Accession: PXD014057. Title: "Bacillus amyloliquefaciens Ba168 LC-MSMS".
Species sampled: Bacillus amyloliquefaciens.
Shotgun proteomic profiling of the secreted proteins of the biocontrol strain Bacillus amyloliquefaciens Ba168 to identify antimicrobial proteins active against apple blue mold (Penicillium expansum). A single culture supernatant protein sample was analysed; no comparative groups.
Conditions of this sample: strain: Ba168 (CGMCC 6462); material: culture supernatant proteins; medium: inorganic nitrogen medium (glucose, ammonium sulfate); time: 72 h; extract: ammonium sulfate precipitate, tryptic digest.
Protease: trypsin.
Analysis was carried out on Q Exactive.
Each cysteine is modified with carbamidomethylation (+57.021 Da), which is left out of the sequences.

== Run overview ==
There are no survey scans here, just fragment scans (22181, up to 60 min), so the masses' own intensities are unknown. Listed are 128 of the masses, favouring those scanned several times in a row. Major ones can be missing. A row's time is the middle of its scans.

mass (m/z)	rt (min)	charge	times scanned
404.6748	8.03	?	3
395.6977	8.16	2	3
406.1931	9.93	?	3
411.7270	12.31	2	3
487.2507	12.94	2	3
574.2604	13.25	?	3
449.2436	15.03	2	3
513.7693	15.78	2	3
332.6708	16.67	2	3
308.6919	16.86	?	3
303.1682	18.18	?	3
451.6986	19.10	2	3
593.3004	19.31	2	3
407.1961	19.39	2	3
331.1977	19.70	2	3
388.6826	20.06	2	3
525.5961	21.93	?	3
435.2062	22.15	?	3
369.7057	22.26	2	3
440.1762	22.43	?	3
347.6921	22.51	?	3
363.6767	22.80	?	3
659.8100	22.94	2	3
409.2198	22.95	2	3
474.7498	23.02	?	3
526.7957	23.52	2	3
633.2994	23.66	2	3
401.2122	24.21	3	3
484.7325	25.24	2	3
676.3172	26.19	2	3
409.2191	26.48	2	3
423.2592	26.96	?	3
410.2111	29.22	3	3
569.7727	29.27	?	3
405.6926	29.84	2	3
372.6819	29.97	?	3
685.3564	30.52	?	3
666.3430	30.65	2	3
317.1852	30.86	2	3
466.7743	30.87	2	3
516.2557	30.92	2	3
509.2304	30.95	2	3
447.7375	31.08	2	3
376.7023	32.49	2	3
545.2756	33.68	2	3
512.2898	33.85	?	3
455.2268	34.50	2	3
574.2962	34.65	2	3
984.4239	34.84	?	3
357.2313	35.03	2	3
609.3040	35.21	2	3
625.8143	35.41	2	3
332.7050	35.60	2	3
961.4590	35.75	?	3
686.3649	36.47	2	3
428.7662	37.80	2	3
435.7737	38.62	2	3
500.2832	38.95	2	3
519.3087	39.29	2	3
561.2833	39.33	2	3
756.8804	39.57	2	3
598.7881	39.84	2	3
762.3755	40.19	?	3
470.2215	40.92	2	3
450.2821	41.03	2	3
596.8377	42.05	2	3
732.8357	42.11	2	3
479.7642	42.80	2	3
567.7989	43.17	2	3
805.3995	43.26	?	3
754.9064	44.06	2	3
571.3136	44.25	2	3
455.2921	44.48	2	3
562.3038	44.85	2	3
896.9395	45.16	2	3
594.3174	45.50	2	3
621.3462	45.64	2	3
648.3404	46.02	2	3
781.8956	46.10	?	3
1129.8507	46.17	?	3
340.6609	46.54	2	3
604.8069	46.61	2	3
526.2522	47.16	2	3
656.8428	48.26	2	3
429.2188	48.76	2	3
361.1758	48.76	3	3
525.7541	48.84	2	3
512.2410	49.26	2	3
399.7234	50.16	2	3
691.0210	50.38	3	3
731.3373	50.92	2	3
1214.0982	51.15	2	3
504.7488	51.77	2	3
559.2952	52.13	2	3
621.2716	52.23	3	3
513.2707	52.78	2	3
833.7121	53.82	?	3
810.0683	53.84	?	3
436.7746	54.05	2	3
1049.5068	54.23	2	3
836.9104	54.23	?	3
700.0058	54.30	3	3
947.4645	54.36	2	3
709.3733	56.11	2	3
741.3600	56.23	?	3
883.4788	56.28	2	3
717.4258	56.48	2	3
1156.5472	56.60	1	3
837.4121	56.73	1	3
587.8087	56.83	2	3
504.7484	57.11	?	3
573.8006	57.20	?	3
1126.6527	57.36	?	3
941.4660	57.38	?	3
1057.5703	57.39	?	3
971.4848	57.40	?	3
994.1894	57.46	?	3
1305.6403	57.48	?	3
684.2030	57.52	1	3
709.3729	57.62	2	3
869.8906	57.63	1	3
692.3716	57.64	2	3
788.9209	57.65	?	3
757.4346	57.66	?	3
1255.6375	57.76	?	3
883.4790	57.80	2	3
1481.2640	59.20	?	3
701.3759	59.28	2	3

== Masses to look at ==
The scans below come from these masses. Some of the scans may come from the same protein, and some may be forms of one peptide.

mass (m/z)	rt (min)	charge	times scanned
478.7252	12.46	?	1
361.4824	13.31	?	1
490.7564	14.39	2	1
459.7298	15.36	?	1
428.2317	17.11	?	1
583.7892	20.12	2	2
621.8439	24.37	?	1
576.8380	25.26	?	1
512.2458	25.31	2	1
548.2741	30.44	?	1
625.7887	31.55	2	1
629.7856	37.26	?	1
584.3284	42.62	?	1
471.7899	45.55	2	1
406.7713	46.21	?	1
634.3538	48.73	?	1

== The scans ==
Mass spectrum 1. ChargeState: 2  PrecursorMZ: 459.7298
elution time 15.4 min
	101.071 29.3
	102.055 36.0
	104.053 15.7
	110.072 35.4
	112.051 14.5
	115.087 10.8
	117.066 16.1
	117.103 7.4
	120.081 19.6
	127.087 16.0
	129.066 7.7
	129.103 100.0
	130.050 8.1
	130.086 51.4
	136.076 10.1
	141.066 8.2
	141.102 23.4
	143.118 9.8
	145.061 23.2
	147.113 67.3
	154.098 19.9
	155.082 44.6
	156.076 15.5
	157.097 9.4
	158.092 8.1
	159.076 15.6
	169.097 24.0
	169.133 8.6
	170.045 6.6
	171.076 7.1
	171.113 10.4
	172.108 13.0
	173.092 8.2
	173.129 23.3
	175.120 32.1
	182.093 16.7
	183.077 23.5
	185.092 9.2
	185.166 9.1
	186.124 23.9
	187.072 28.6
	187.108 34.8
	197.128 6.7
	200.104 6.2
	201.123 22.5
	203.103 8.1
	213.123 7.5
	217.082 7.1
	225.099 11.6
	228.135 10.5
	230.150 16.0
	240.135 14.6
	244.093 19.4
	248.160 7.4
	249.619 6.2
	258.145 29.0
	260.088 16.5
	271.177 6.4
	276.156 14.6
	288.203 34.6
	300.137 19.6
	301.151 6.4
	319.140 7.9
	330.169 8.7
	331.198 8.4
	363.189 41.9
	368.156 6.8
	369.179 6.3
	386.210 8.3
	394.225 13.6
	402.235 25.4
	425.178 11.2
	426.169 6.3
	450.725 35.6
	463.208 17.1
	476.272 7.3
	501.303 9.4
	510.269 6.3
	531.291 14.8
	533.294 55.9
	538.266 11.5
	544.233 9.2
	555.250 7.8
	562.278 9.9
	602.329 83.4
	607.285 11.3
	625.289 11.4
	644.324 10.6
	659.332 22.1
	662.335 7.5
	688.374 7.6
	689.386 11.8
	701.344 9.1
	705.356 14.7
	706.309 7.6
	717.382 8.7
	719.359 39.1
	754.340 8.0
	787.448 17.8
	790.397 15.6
Marked peaks: 147.113 (y1), 276.156 (y2), 363.189 (y3), 476.272 (y4), 533.294 (y5), 662.335 (y6), 719.359 (y7), 790.397 (y8), 200.104 (b2), 129.103 (y1-H2O), 130.086 (y1-NH3), 258.145 (y2-H2O), 644.324 (y6-H2O), 701.344 (y7-H2O), 182.093 (b2-H2O), 183.077 (b2-NH3), 368.156 (b4-H2O), 425.178 (b5-H2O), 538.266 (b6-H2O), 754.340 (b8-H2O), 101.071 (a1), 172.108 (a2), 450.725 (p-H2O^2), 244.093 (internal-GEG), 330.169 (internal-LSE), 102.055 (immonium E)
Sequences that fit:
* QAGEGLSEK	secure
From: SDR family NAD(P)-dependent oxidoreductase (PV946_01890, A0AAP4DGU0)

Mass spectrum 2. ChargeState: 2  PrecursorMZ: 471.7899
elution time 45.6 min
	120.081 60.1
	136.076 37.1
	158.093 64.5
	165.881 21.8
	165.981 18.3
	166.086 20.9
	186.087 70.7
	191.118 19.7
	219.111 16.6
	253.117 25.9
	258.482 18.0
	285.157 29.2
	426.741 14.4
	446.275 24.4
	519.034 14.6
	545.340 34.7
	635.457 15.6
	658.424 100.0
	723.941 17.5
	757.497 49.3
Marked peaks: 446.275 (y4), 545.340 (y5), 658.424 (y6), 757.497 (y7), 186.087 (b2), 285.157 (b3), 158.093 (a2)
Sequences that fit:
* NAVLVLTGR	probable
From: SDR family NAD(P)-dependent oxidoreductase (PV946_01890, A0AAP4DGU0)

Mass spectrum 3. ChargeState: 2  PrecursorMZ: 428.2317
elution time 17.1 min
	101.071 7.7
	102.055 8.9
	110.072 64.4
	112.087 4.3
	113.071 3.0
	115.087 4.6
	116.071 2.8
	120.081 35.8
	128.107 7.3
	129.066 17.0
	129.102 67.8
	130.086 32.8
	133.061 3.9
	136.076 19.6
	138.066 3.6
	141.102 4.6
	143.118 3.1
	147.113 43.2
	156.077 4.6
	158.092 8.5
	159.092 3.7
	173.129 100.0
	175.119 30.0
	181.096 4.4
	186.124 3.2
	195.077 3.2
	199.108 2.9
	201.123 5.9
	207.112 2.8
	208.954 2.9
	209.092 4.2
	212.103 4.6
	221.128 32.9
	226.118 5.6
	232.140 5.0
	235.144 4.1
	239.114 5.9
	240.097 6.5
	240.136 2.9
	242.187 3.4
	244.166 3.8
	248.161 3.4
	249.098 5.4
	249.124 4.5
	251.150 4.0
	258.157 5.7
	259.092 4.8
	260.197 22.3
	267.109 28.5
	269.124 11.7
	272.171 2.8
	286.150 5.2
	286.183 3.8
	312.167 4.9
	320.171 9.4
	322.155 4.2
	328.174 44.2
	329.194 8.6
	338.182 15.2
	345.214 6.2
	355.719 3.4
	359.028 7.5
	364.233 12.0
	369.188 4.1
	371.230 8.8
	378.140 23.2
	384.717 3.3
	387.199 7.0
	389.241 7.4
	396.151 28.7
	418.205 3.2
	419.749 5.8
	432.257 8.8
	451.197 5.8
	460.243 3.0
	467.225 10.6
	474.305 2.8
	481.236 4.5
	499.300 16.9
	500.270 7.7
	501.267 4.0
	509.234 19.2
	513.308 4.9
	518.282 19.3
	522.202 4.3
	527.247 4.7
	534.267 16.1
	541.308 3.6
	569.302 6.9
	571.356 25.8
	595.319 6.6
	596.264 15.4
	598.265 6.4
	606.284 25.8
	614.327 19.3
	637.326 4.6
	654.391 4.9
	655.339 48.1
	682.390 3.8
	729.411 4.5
Marked peaks: 147.113 (y1), 260.197 (y2), 389.241 (y3), 518.282 (y4), 655.339 (y5), 328.174 (y5^2), 384.717 (y6^2), 201.123 (b2), 338.182 (b3), 467.225 (b4), 596.264 (b5), 129.102 (y1-H2O), 130.086 (y1-NH3), 242.187 (y2-H2O), 371.230 (y3-H2O), 500.270 (y4-H2O), 637.326 (y5-H2O), 320.171 (b3-H2O), 173.129 (a2), 378.140 (internal-HEE-H2O), 396.151 (internal-HEE), 509.234 (internal-IHEE), 102.055 (immonium E), 110.072 (immonium H)
Sequences that fit:
* SIHEELK	secure
From: SDR family NAD(P)-dependent oxidoreductase (PV946_01890, A0AAP4DGU0)

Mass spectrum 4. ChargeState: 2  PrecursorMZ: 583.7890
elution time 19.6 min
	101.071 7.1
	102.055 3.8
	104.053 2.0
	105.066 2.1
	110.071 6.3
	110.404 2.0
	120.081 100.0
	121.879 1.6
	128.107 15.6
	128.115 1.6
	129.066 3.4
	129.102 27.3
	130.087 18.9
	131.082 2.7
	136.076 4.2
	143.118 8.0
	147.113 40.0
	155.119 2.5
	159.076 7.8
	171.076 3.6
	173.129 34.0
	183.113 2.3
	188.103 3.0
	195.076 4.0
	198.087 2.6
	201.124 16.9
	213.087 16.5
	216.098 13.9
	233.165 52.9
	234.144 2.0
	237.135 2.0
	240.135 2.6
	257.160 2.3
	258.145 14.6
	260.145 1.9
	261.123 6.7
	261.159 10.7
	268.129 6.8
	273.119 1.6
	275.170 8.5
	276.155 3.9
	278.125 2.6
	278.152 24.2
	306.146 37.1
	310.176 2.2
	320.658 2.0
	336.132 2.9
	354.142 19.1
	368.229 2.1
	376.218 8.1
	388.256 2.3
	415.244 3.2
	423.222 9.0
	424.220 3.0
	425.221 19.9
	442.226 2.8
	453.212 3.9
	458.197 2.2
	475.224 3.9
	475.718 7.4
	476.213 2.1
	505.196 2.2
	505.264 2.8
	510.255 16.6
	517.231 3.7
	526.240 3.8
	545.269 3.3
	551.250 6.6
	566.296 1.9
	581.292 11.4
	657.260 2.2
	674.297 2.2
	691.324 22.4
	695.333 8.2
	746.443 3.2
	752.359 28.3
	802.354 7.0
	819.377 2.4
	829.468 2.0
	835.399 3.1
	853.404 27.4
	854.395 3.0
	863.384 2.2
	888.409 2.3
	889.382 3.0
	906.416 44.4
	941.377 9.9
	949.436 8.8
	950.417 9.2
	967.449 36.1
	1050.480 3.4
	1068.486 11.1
Marked peaks: 147.113 (y1), 275.170 (y2), 376.218 (y3), 505.264 (y4), 691.324 (y6), 819.377 (y7), 906.416 (y8), 510.255 (y9^2), 261.159 (b2), 129.102 (y1-H2O), 130.087 (y1-NH3), 257.160 (y2-H2O), 258.145 (y2-NH3), 674.297 (y6-NH3), 802.354 (y7-NH3), 888.409 (y8-H2O), 889.382 (y8-NH3), 233.165 (a2), 273.119 (internal-SQG), 101.071 (immonium Q), 102.055 (immonium E), 120.081 (immonium F)
Sequences that fit:
* FISQGEETQK	secure
From: SDR family NAD(P)-dependent oxidoreductase (PV946_01890, A0AAP4DGU0)

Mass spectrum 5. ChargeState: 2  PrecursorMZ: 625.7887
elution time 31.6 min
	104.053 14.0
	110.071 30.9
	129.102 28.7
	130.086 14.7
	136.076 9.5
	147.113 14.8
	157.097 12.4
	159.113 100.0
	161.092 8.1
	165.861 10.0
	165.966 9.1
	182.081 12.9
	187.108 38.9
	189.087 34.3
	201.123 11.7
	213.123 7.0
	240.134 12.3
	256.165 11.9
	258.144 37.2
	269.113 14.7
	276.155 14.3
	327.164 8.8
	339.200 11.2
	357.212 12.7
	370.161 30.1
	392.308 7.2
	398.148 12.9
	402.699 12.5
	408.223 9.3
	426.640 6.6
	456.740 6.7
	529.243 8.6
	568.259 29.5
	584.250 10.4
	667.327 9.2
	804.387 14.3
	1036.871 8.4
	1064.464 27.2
Marked peaks: 147.113 (y1), 276.155 (y2), 568.259 (y4), 667.327 (y5), 804.387 (y6), 402.699 (y6^2), 1064.464 (y8), 187.108 (b2), 584.250 (b5), 129.102 (y1-H2O), 130.086 (y1-NH3), 258.144 (y2-H2O), 159.113 (a2), 398.148 (internal-MEH), 529.243 (internal-EHVY), 104.053 (immonium M), 110.071 (immonium H), 136.076 (immonium Y)
Sequences that fit:
* SVMEHVYEEK	secure
From: SDR family NAD(P)-dependent oxidoreductase (PV946_01890, A0AAP4DGU0)

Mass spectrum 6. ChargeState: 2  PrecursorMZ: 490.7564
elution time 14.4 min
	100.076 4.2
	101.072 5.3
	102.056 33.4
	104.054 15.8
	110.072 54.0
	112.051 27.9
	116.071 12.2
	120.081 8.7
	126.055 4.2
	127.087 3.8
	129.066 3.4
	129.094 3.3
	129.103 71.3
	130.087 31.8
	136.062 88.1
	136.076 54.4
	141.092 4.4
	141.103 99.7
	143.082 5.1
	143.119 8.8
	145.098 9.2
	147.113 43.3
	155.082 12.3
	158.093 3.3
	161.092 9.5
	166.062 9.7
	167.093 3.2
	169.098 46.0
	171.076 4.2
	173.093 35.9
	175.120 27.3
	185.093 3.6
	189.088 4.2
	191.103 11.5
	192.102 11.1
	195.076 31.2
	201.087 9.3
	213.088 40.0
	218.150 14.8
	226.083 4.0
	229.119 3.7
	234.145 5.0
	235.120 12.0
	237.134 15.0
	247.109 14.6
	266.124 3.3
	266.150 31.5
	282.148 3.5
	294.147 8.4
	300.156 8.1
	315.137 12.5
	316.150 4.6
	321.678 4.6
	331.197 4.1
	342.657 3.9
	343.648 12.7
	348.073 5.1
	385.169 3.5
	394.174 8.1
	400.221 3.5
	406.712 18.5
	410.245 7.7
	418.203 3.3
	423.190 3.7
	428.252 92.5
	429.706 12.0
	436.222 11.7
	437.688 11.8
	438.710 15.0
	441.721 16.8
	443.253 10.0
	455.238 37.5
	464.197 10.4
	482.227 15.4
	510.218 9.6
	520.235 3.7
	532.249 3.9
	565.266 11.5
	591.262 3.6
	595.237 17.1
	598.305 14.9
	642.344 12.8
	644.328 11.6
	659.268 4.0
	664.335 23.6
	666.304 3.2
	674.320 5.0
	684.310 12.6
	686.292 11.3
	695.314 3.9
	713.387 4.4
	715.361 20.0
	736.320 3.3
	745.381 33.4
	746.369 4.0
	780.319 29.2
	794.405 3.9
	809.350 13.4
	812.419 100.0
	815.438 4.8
Marked peaks: 147.113 (y1), 234.145 (y2), 331.197 (y3), 428.252 (y4), 644.328 (y6), 715.361 (y7), 812.419 (y8), 406.712 (y8^2), 455.238 (y9^2), 169.098 (b2), 266.150 (b3), 129.103 (y1-H2O), 130.087 (y1-NH3), 410.245 (y4-H2O), 794.405 (y8-H2O), 141.103 (a2), 282.148 (internal-PPS), 482.227 (internal-PPASE), 102.056 (immonium E)
Sequences that fit:
* APPASEPPSK	secure
From: SDR family NAD(P)-dependent oxidoreductase (PV946_01890, A0AAP4DGU0)

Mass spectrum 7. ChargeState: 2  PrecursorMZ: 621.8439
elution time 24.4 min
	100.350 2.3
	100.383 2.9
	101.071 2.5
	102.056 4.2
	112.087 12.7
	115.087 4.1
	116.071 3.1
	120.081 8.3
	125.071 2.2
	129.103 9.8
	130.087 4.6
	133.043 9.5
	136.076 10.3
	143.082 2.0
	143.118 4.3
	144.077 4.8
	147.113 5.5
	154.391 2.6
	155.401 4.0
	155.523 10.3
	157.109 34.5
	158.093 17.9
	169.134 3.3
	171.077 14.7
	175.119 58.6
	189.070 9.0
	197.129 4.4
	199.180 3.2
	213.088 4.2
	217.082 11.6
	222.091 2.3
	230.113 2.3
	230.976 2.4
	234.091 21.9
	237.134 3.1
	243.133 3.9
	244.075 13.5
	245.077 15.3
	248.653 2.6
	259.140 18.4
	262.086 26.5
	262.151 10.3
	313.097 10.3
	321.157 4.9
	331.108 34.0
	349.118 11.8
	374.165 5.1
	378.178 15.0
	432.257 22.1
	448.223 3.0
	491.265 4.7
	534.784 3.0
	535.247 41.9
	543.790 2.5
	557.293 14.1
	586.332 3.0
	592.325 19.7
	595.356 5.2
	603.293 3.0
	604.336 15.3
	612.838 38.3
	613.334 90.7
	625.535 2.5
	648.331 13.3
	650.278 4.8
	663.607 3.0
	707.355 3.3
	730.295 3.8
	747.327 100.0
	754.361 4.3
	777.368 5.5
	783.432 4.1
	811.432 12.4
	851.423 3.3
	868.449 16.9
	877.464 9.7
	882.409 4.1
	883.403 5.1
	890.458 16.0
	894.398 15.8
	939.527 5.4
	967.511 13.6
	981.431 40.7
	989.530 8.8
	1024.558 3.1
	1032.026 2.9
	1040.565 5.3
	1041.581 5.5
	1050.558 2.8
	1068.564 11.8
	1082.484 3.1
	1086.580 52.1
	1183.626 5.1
Marked peaks: 175.119 (y1), 432.257 (y4), 648.331 (y6), 777.368 (y7), 890.458 (y8), 989.530 (y9), 1086.580 (y10), 543.790 (y10^2), 595.356 (b5), 811.432 (b7), 868.449 (b8), 967.511 (b9), 1068.564 (b10), 534.784 (b10^2), 157.109 (y1-H2O), 158.093 (y1-NH3), 259.140 (y2-NH3), 237.134 (b2-NH3), 851.423 (b8-NH3), 1050.558 (b10-H2O), 783.432 (a7), 939.527 (a9), 612.838 (p-H2O^2), 613.334 (p-NH3^2), 102.056 (immonium E), 112.087 (immonium R-NH3)
Sequences that fit:
* RPVIESEGVTR	secure
From: SDR family NAD(P)-dependent oxidoreductase (PV946_01890, A0AAP4DGU0)

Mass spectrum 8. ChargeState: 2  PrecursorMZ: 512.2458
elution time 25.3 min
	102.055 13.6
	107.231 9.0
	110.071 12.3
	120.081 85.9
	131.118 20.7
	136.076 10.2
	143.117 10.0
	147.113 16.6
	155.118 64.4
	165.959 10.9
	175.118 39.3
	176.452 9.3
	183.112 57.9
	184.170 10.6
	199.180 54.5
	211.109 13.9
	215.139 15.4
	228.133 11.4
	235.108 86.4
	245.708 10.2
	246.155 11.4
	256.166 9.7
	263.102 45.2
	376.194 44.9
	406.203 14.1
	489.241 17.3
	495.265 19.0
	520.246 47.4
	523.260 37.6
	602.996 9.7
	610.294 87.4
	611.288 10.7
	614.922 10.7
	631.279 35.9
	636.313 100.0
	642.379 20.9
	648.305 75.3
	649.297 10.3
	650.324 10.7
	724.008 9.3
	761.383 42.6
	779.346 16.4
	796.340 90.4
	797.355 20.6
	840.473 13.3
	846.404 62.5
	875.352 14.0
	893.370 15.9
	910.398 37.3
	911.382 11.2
Marked peaks: 175.118 (y1), 406.203 (y4), 520.246 (y5), 648.305 (y6), 761.383 (y7), 263.102 (b2), 631.279 (y6-NH3), 235.108 (a2), 120.081 (immonium F)
Sequences that fit:
* DFIQNGSSR	secure
From: a variant or close relative of SDR family NAD(P)-dependent oxidoreductase (PV946_01890, A0AAP4DGU0)

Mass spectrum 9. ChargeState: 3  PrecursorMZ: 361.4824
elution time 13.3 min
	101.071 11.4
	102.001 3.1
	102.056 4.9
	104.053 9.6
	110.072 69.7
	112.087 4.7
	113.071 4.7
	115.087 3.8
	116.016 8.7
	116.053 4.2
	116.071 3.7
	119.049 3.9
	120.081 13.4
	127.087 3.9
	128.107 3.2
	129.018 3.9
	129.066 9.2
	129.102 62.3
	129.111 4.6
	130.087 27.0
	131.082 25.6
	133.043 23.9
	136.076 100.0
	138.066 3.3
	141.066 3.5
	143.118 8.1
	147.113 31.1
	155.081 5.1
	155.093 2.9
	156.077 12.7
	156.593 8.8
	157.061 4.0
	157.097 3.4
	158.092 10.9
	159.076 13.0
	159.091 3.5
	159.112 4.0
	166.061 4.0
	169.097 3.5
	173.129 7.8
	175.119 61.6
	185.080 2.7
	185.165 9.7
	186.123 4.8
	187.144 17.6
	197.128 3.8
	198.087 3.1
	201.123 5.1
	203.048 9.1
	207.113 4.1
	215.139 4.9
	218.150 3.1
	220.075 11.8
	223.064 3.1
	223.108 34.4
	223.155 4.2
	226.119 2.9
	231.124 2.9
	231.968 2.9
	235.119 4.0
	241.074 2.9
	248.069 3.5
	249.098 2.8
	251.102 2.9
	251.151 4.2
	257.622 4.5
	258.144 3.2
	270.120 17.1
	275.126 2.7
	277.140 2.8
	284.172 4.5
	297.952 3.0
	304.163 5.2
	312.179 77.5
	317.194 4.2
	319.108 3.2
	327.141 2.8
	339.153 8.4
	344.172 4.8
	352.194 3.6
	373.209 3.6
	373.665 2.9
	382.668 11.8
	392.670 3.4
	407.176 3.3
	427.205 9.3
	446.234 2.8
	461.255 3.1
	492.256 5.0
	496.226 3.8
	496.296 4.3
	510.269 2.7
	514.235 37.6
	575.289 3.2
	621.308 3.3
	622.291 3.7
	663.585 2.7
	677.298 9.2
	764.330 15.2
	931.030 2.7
Marked peaks: 175.119 (y1), 312.179 (y2), 156.593 (y2^2), 427.205 (y3), 514.235 (y4), 257.622 (y4^2), 677.298 (y5), 339.153 (y5^2), 764.330 (y6), 382.668 (y6^2), 248.069 (b2), 319.108 (b3), 158.092 (y1-NH3), 496.226 (y4-H2O), 373.665 (y6-H2O^2), 133.043 (a1), 220.075 (a2), 131.082 (internal-SA-CO), 141.066 (internal-SA-H2O), 159.076 (internal-SA), 223.108 (internal-SY-CO), 251.102 (internal-SY), 110.072 (immonium H), 112.087 (immonium R-NH3), 136.076 (immonium Y)
Sequences that fit:
* CSASYSDHR	secure
From: SDR family NAD(P)-dependent oxidoreductase (PV946_01890, A0AAP4DGU0)

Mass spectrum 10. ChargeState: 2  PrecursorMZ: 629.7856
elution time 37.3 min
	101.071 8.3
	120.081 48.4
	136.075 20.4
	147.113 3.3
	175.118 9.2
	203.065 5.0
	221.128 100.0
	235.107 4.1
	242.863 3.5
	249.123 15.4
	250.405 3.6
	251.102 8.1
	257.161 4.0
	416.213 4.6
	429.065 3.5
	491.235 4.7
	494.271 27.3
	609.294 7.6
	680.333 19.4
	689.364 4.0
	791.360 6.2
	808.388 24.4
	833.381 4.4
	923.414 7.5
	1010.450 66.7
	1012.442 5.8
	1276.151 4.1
Marked peaks: 175.118 (y1), 494.271 (y4), 609.294 (y5), 680.333 (y6), 808.388 (y7), 923.414 (y8), 1010.450 (y9), 249.123 (b2), 257.161 (y2-NH3), 791.360 (y7-NH3), 221.128 (a2), 203.065 (internal-SD), 235.107 (internal-FS), 101.071 (immonium Q), 120.081 (immonium F), 136.075 (immonium Y)
Sequences that fit:
* TFSDQADGYVR	secure
From: SDR family NAD(P)-dependent oxidoreductase (PV946_01890, A0AAP4DGU0)

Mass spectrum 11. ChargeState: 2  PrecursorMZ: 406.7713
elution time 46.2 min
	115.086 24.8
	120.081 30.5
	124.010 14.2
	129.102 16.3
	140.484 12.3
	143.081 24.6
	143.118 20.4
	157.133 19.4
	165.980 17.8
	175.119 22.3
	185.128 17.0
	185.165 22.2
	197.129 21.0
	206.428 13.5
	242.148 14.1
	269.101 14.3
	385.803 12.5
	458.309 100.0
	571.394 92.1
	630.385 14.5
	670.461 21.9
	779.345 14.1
Marked peaks: 175.119 (y1), 458.309 (y4), 571.394 (y5), 670.461 (y6), 143.081 (b2), 242.148 (b3), 115.086 (a2), 157.133 (internal-IA-CO), 185.128 (internal-IA)
Sequences that fit:
* AAVIALVR	secure
From: SDR family NAD(P)-dependent oxidoreductase (PV946_01890, A0AAP4DGU0)

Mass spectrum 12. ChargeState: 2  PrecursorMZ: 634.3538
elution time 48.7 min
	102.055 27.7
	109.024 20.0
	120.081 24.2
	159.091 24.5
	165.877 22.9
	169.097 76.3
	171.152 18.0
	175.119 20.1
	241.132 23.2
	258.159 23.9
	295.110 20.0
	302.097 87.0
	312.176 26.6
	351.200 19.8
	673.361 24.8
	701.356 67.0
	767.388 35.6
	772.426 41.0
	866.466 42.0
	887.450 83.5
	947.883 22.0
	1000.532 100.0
Marked peaks: 175.119 (y1), 673.361 (y6), 772.426 (y7), 887.450 (y8), 1000.532 (y9), 169.097 (b2), 102.055 (immonium E)
Sequences that fit:
* APVLDVEAVQAR	secure
From: SDR family NAD(P)-dependent oxidoreductase (PV946_01890, A0AAP4DGU0)

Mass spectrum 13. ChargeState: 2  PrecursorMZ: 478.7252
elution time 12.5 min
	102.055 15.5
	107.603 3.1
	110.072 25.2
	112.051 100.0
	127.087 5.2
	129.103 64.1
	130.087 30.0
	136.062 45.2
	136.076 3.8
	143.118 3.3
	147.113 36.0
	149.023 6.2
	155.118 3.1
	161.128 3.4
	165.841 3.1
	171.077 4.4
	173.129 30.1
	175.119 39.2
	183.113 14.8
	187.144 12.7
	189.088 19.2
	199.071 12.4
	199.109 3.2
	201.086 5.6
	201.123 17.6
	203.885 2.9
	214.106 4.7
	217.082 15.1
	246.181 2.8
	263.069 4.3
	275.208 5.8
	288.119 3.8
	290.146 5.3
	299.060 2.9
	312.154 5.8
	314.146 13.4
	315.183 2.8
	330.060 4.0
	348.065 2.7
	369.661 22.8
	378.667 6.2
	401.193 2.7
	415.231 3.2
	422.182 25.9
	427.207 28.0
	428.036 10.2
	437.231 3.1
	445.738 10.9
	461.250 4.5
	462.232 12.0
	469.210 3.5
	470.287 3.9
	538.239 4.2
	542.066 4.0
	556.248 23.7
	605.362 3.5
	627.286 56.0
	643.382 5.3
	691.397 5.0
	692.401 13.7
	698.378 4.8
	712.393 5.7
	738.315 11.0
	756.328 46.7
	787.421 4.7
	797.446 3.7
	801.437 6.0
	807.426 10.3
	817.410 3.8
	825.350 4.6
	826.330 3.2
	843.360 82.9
Marked peaks: 175.119 (y1), 290.146 (y2), 427.207 (y3), 556.248 (y4), 627.286 (y5), 314.146 (y5^2), 756.328 (y6), 378.667 (y6^2), 843.360 (y7), 422.182 (y7^2), 201.123 (b2), 538.239 (y4-H2O), 738.315 (y6-H2O), 369.661 (y6-H2O^2), 825.350 (y7-H2O), 826.330 (y7-NH3), 183.113 (b2-H2O), 312.154 (b3-H2O), 173.129 (a2), 189.088 (internal-SE-CO), 199.071 (internal-SE-H2O), 201.086 (internal-EA), 217.082 (internal-SE), 288.119 (internal-SEA), 102.055 (immonium E), 110.072 (immonium H)
Sequences that fit:
* LSEAEHDR	secure
From: SDR family NAD(P)-dependent oxidoreductase (PV946_01890, A0AAP4DGU0)

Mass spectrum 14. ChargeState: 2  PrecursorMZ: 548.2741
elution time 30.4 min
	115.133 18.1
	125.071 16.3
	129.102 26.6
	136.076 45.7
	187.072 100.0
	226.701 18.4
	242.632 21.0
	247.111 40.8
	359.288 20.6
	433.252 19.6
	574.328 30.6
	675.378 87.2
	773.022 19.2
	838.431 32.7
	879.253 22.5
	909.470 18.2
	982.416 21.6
Marked peaks: 574.328 (y5), 675.378 (y6), 838.431 (y7), 909.470 (y8), 187.072 (b2), 136.076 (immonium Y)
Sequences that fit:
* DAAYTLQTGR	probable
From: SDR family NAD(P)-dependent oxidoreductase (PV946_01890, A0AAP4DGU0)

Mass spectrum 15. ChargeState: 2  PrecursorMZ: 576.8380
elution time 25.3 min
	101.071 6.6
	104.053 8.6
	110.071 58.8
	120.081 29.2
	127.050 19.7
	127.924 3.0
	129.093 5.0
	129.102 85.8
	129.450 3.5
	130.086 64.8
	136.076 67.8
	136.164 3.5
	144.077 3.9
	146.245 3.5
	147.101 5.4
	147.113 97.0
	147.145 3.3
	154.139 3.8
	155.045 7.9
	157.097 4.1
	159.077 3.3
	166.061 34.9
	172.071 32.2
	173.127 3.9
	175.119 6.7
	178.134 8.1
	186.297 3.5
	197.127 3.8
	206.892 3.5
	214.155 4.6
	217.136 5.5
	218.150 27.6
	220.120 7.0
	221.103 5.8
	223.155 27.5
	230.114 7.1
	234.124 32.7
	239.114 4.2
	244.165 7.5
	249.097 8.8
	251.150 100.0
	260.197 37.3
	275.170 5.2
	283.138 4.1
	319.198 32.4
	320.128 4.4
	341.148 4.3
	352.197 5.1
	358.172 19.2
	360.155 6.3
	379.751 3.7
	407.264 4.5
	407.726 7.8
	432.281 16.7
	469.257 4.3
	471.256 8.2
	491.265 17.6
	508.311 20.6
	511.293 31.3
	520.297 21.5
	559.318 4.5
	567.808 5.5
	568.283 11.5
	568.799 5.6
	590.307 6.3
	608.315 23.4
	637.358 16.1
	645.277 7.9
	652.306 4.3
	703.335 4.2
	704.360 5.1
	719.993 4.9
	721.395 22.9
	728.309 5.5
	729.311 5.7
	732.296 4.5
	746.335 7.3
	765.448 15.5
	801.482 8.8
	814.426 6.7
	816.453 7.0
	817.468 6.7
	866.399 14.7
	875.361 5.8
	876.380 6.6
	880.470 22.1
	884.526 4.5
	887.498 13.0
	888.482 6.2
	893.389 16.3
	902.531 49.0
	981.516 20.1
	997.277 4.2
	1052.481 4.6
Marked peaks: 147.113 (y1), 218.150 (y2), 319.198 (y3), 432.281 (y4), 801.482 (y7), 902.531 (y8), 520.297 (y9^2), 251.150 (b2), 352.197 (b3), 608.315 (b5), 721.395 (b6), 129.102 (y1-H2O), 130.086 (y1-NH3), 884.526 (y8-H2O), 511.293 (y9-H2O^2), 590.307 (b5-H2O), 223.155 (a2), 221.103 (internal-HT-H2O), 230.114 (internal-TQ), 239.114 (internal-HT), 358.172 (internal-TQQ), 471.256 (internal-TQQI), 101.071 (immonium Q), 110.071 (immonium H)
Sequences that fit:
* LHTQQIITAK	secure
From: SDR family NAD(P)-dependent oxidoreductase (PV946_01890, A0AAP4DGU0)
Apparently also in the isolation window: GNTDKETFLK, charge 2, m/z 576.80; its peaks: 172.071 (b2), 260.197 (y2), 407.264 (y3), 508.311 (y4), 637.358 (y5), 746.335 (b7), 765.448 (y6)

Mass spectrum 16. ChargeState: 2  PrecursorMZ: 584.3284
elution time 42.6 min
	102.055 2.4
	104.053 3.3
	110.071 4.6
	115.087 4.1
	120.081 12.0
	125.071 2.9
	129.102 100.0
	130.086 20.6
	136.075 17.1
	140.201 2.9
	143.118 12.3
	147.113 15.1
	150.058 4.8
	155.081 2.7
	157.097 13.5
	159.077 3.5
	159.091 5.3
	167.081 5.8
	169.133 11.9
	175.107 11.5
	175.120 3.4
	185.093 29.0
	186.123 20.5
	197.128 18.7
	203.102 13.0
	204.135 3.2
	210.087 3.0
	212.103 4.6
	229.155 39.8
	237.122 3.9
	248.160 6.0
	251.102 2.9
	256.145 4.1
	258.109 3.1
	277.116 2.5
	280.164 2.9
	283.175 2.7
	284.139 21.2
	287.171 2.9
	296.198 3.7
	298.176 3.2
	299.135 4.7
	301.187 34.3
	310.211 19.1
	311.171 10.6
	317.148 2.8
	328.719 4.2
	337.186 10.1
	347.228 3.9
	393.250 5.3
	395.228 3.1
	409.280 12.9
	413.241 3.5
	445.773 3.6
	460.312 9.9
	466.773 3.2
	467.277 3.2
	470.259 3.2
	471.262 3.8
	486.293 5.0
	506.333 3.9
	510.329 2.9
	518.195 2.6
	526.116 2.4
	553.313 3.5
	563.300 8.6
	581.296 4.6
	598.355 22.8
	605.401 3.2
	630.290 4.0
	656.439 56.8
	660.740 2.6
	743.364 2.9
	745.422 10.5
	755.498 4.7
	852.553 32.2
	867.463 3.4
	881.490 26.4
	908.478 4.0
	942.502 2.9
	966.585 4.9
Marked peaks: 147.113 (y1), 204.135 (y2), 301.187 (y3), 598.355 (y6), 881.490 (y8), 159.077 (b2), 287.171 (b3), 867.463 (b8), 129.102 (y1-H2O), 130.086 (y1-NH3), 186.123 (y2-H2O), 283.175 (y3-H2O), 159.091 (immonium W)
Sequences that fit:
* TGKPWPSLPGK	secure
From: SDR family NAD(P)-dependent oxidoreductase (PV946_01890, A0AAP4DGU0)

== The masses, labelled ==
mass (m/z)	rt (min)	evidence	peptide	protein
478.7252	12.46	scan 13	LSEAEHDR	SDR family NAD(P)-dependent oxidoreductase (A0AAP4DGU0)
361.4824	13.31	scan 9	CSASYSDHR	SDR family NAD(P)-dependent oxidoreductase (A0AAP4DGU0)
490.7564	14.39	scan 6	APPASEPPSK	SDR family NAD(P)-dependent oxidoreductase (A0AAP4DGU0)
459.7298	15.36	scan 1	QAGEGLSEK	SDR family NAD(P)-dependent oxidoreductase (A0AAP4DGU0)
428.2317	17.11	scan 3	SIHEELK	SDR family NAD(P)-dependent oxidoreductase (A0AAP4DGU0)
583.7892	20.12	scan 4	FISQGEETQK	SDR family NAD(P)-dependent oxidoreductase (A0AAP4DGU0)
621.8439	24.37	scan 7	RPVIESEGVTR	SDR family NAD(P)-dependent oxidoreductase (A0AAP4DGU0)
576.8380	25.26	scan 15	LHTQQIITAK	SDR family NAD(P)-dependent oxidoreductase (A0AAP4DGU0)
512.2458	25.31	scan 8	DFIQNGSSR	a variant or close relative of SDR family NAD(P)-dependent oxidoreductase (A0AAP4DGU0)
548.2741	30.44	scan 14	DAAYTLQTGR	SDR family NAD(P)-dependent oxidoreductase (A0AAP4DGU0)
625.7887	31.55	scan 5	SVMEHVYEEK	SDR family NAD(P)-dependent oxidoreductase (A0AAP4DGU0)
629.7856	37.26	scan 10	TFSDQADGYVR	SDR family NAD(P)-dependent oxidoreductase (A0AAP4DGU0)
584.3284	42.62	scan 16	TGKPWPSLPGK	SDR family NAD(P)-dependent oxidoreductase (A0AAP4DGU0)
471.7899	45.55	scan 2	NAVLVLTGR	SDR family NAD(P)-dependent oxidoreductase (A0AAP4DGU0)
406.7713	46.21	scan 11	AAVIALVR	SDR family NAD(P)-dependent oxidoreductase (A0AAP4DGU0)
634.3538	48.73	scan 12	APVLDVEAVQAR	SDR family NAD(P)-dependent oxidoreductase (A0AAP4DGU0)

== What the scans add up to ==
- Scans 1, 2, 3, 4, 5, 6, 7, 8, 9, 10, 11, 12, 13, 14, 15 and 16: 16 peptides of SDR family NAD(P)-dependent oxidoreductase (PV946_01890, A0AAP4DGU0) or of its close relatives.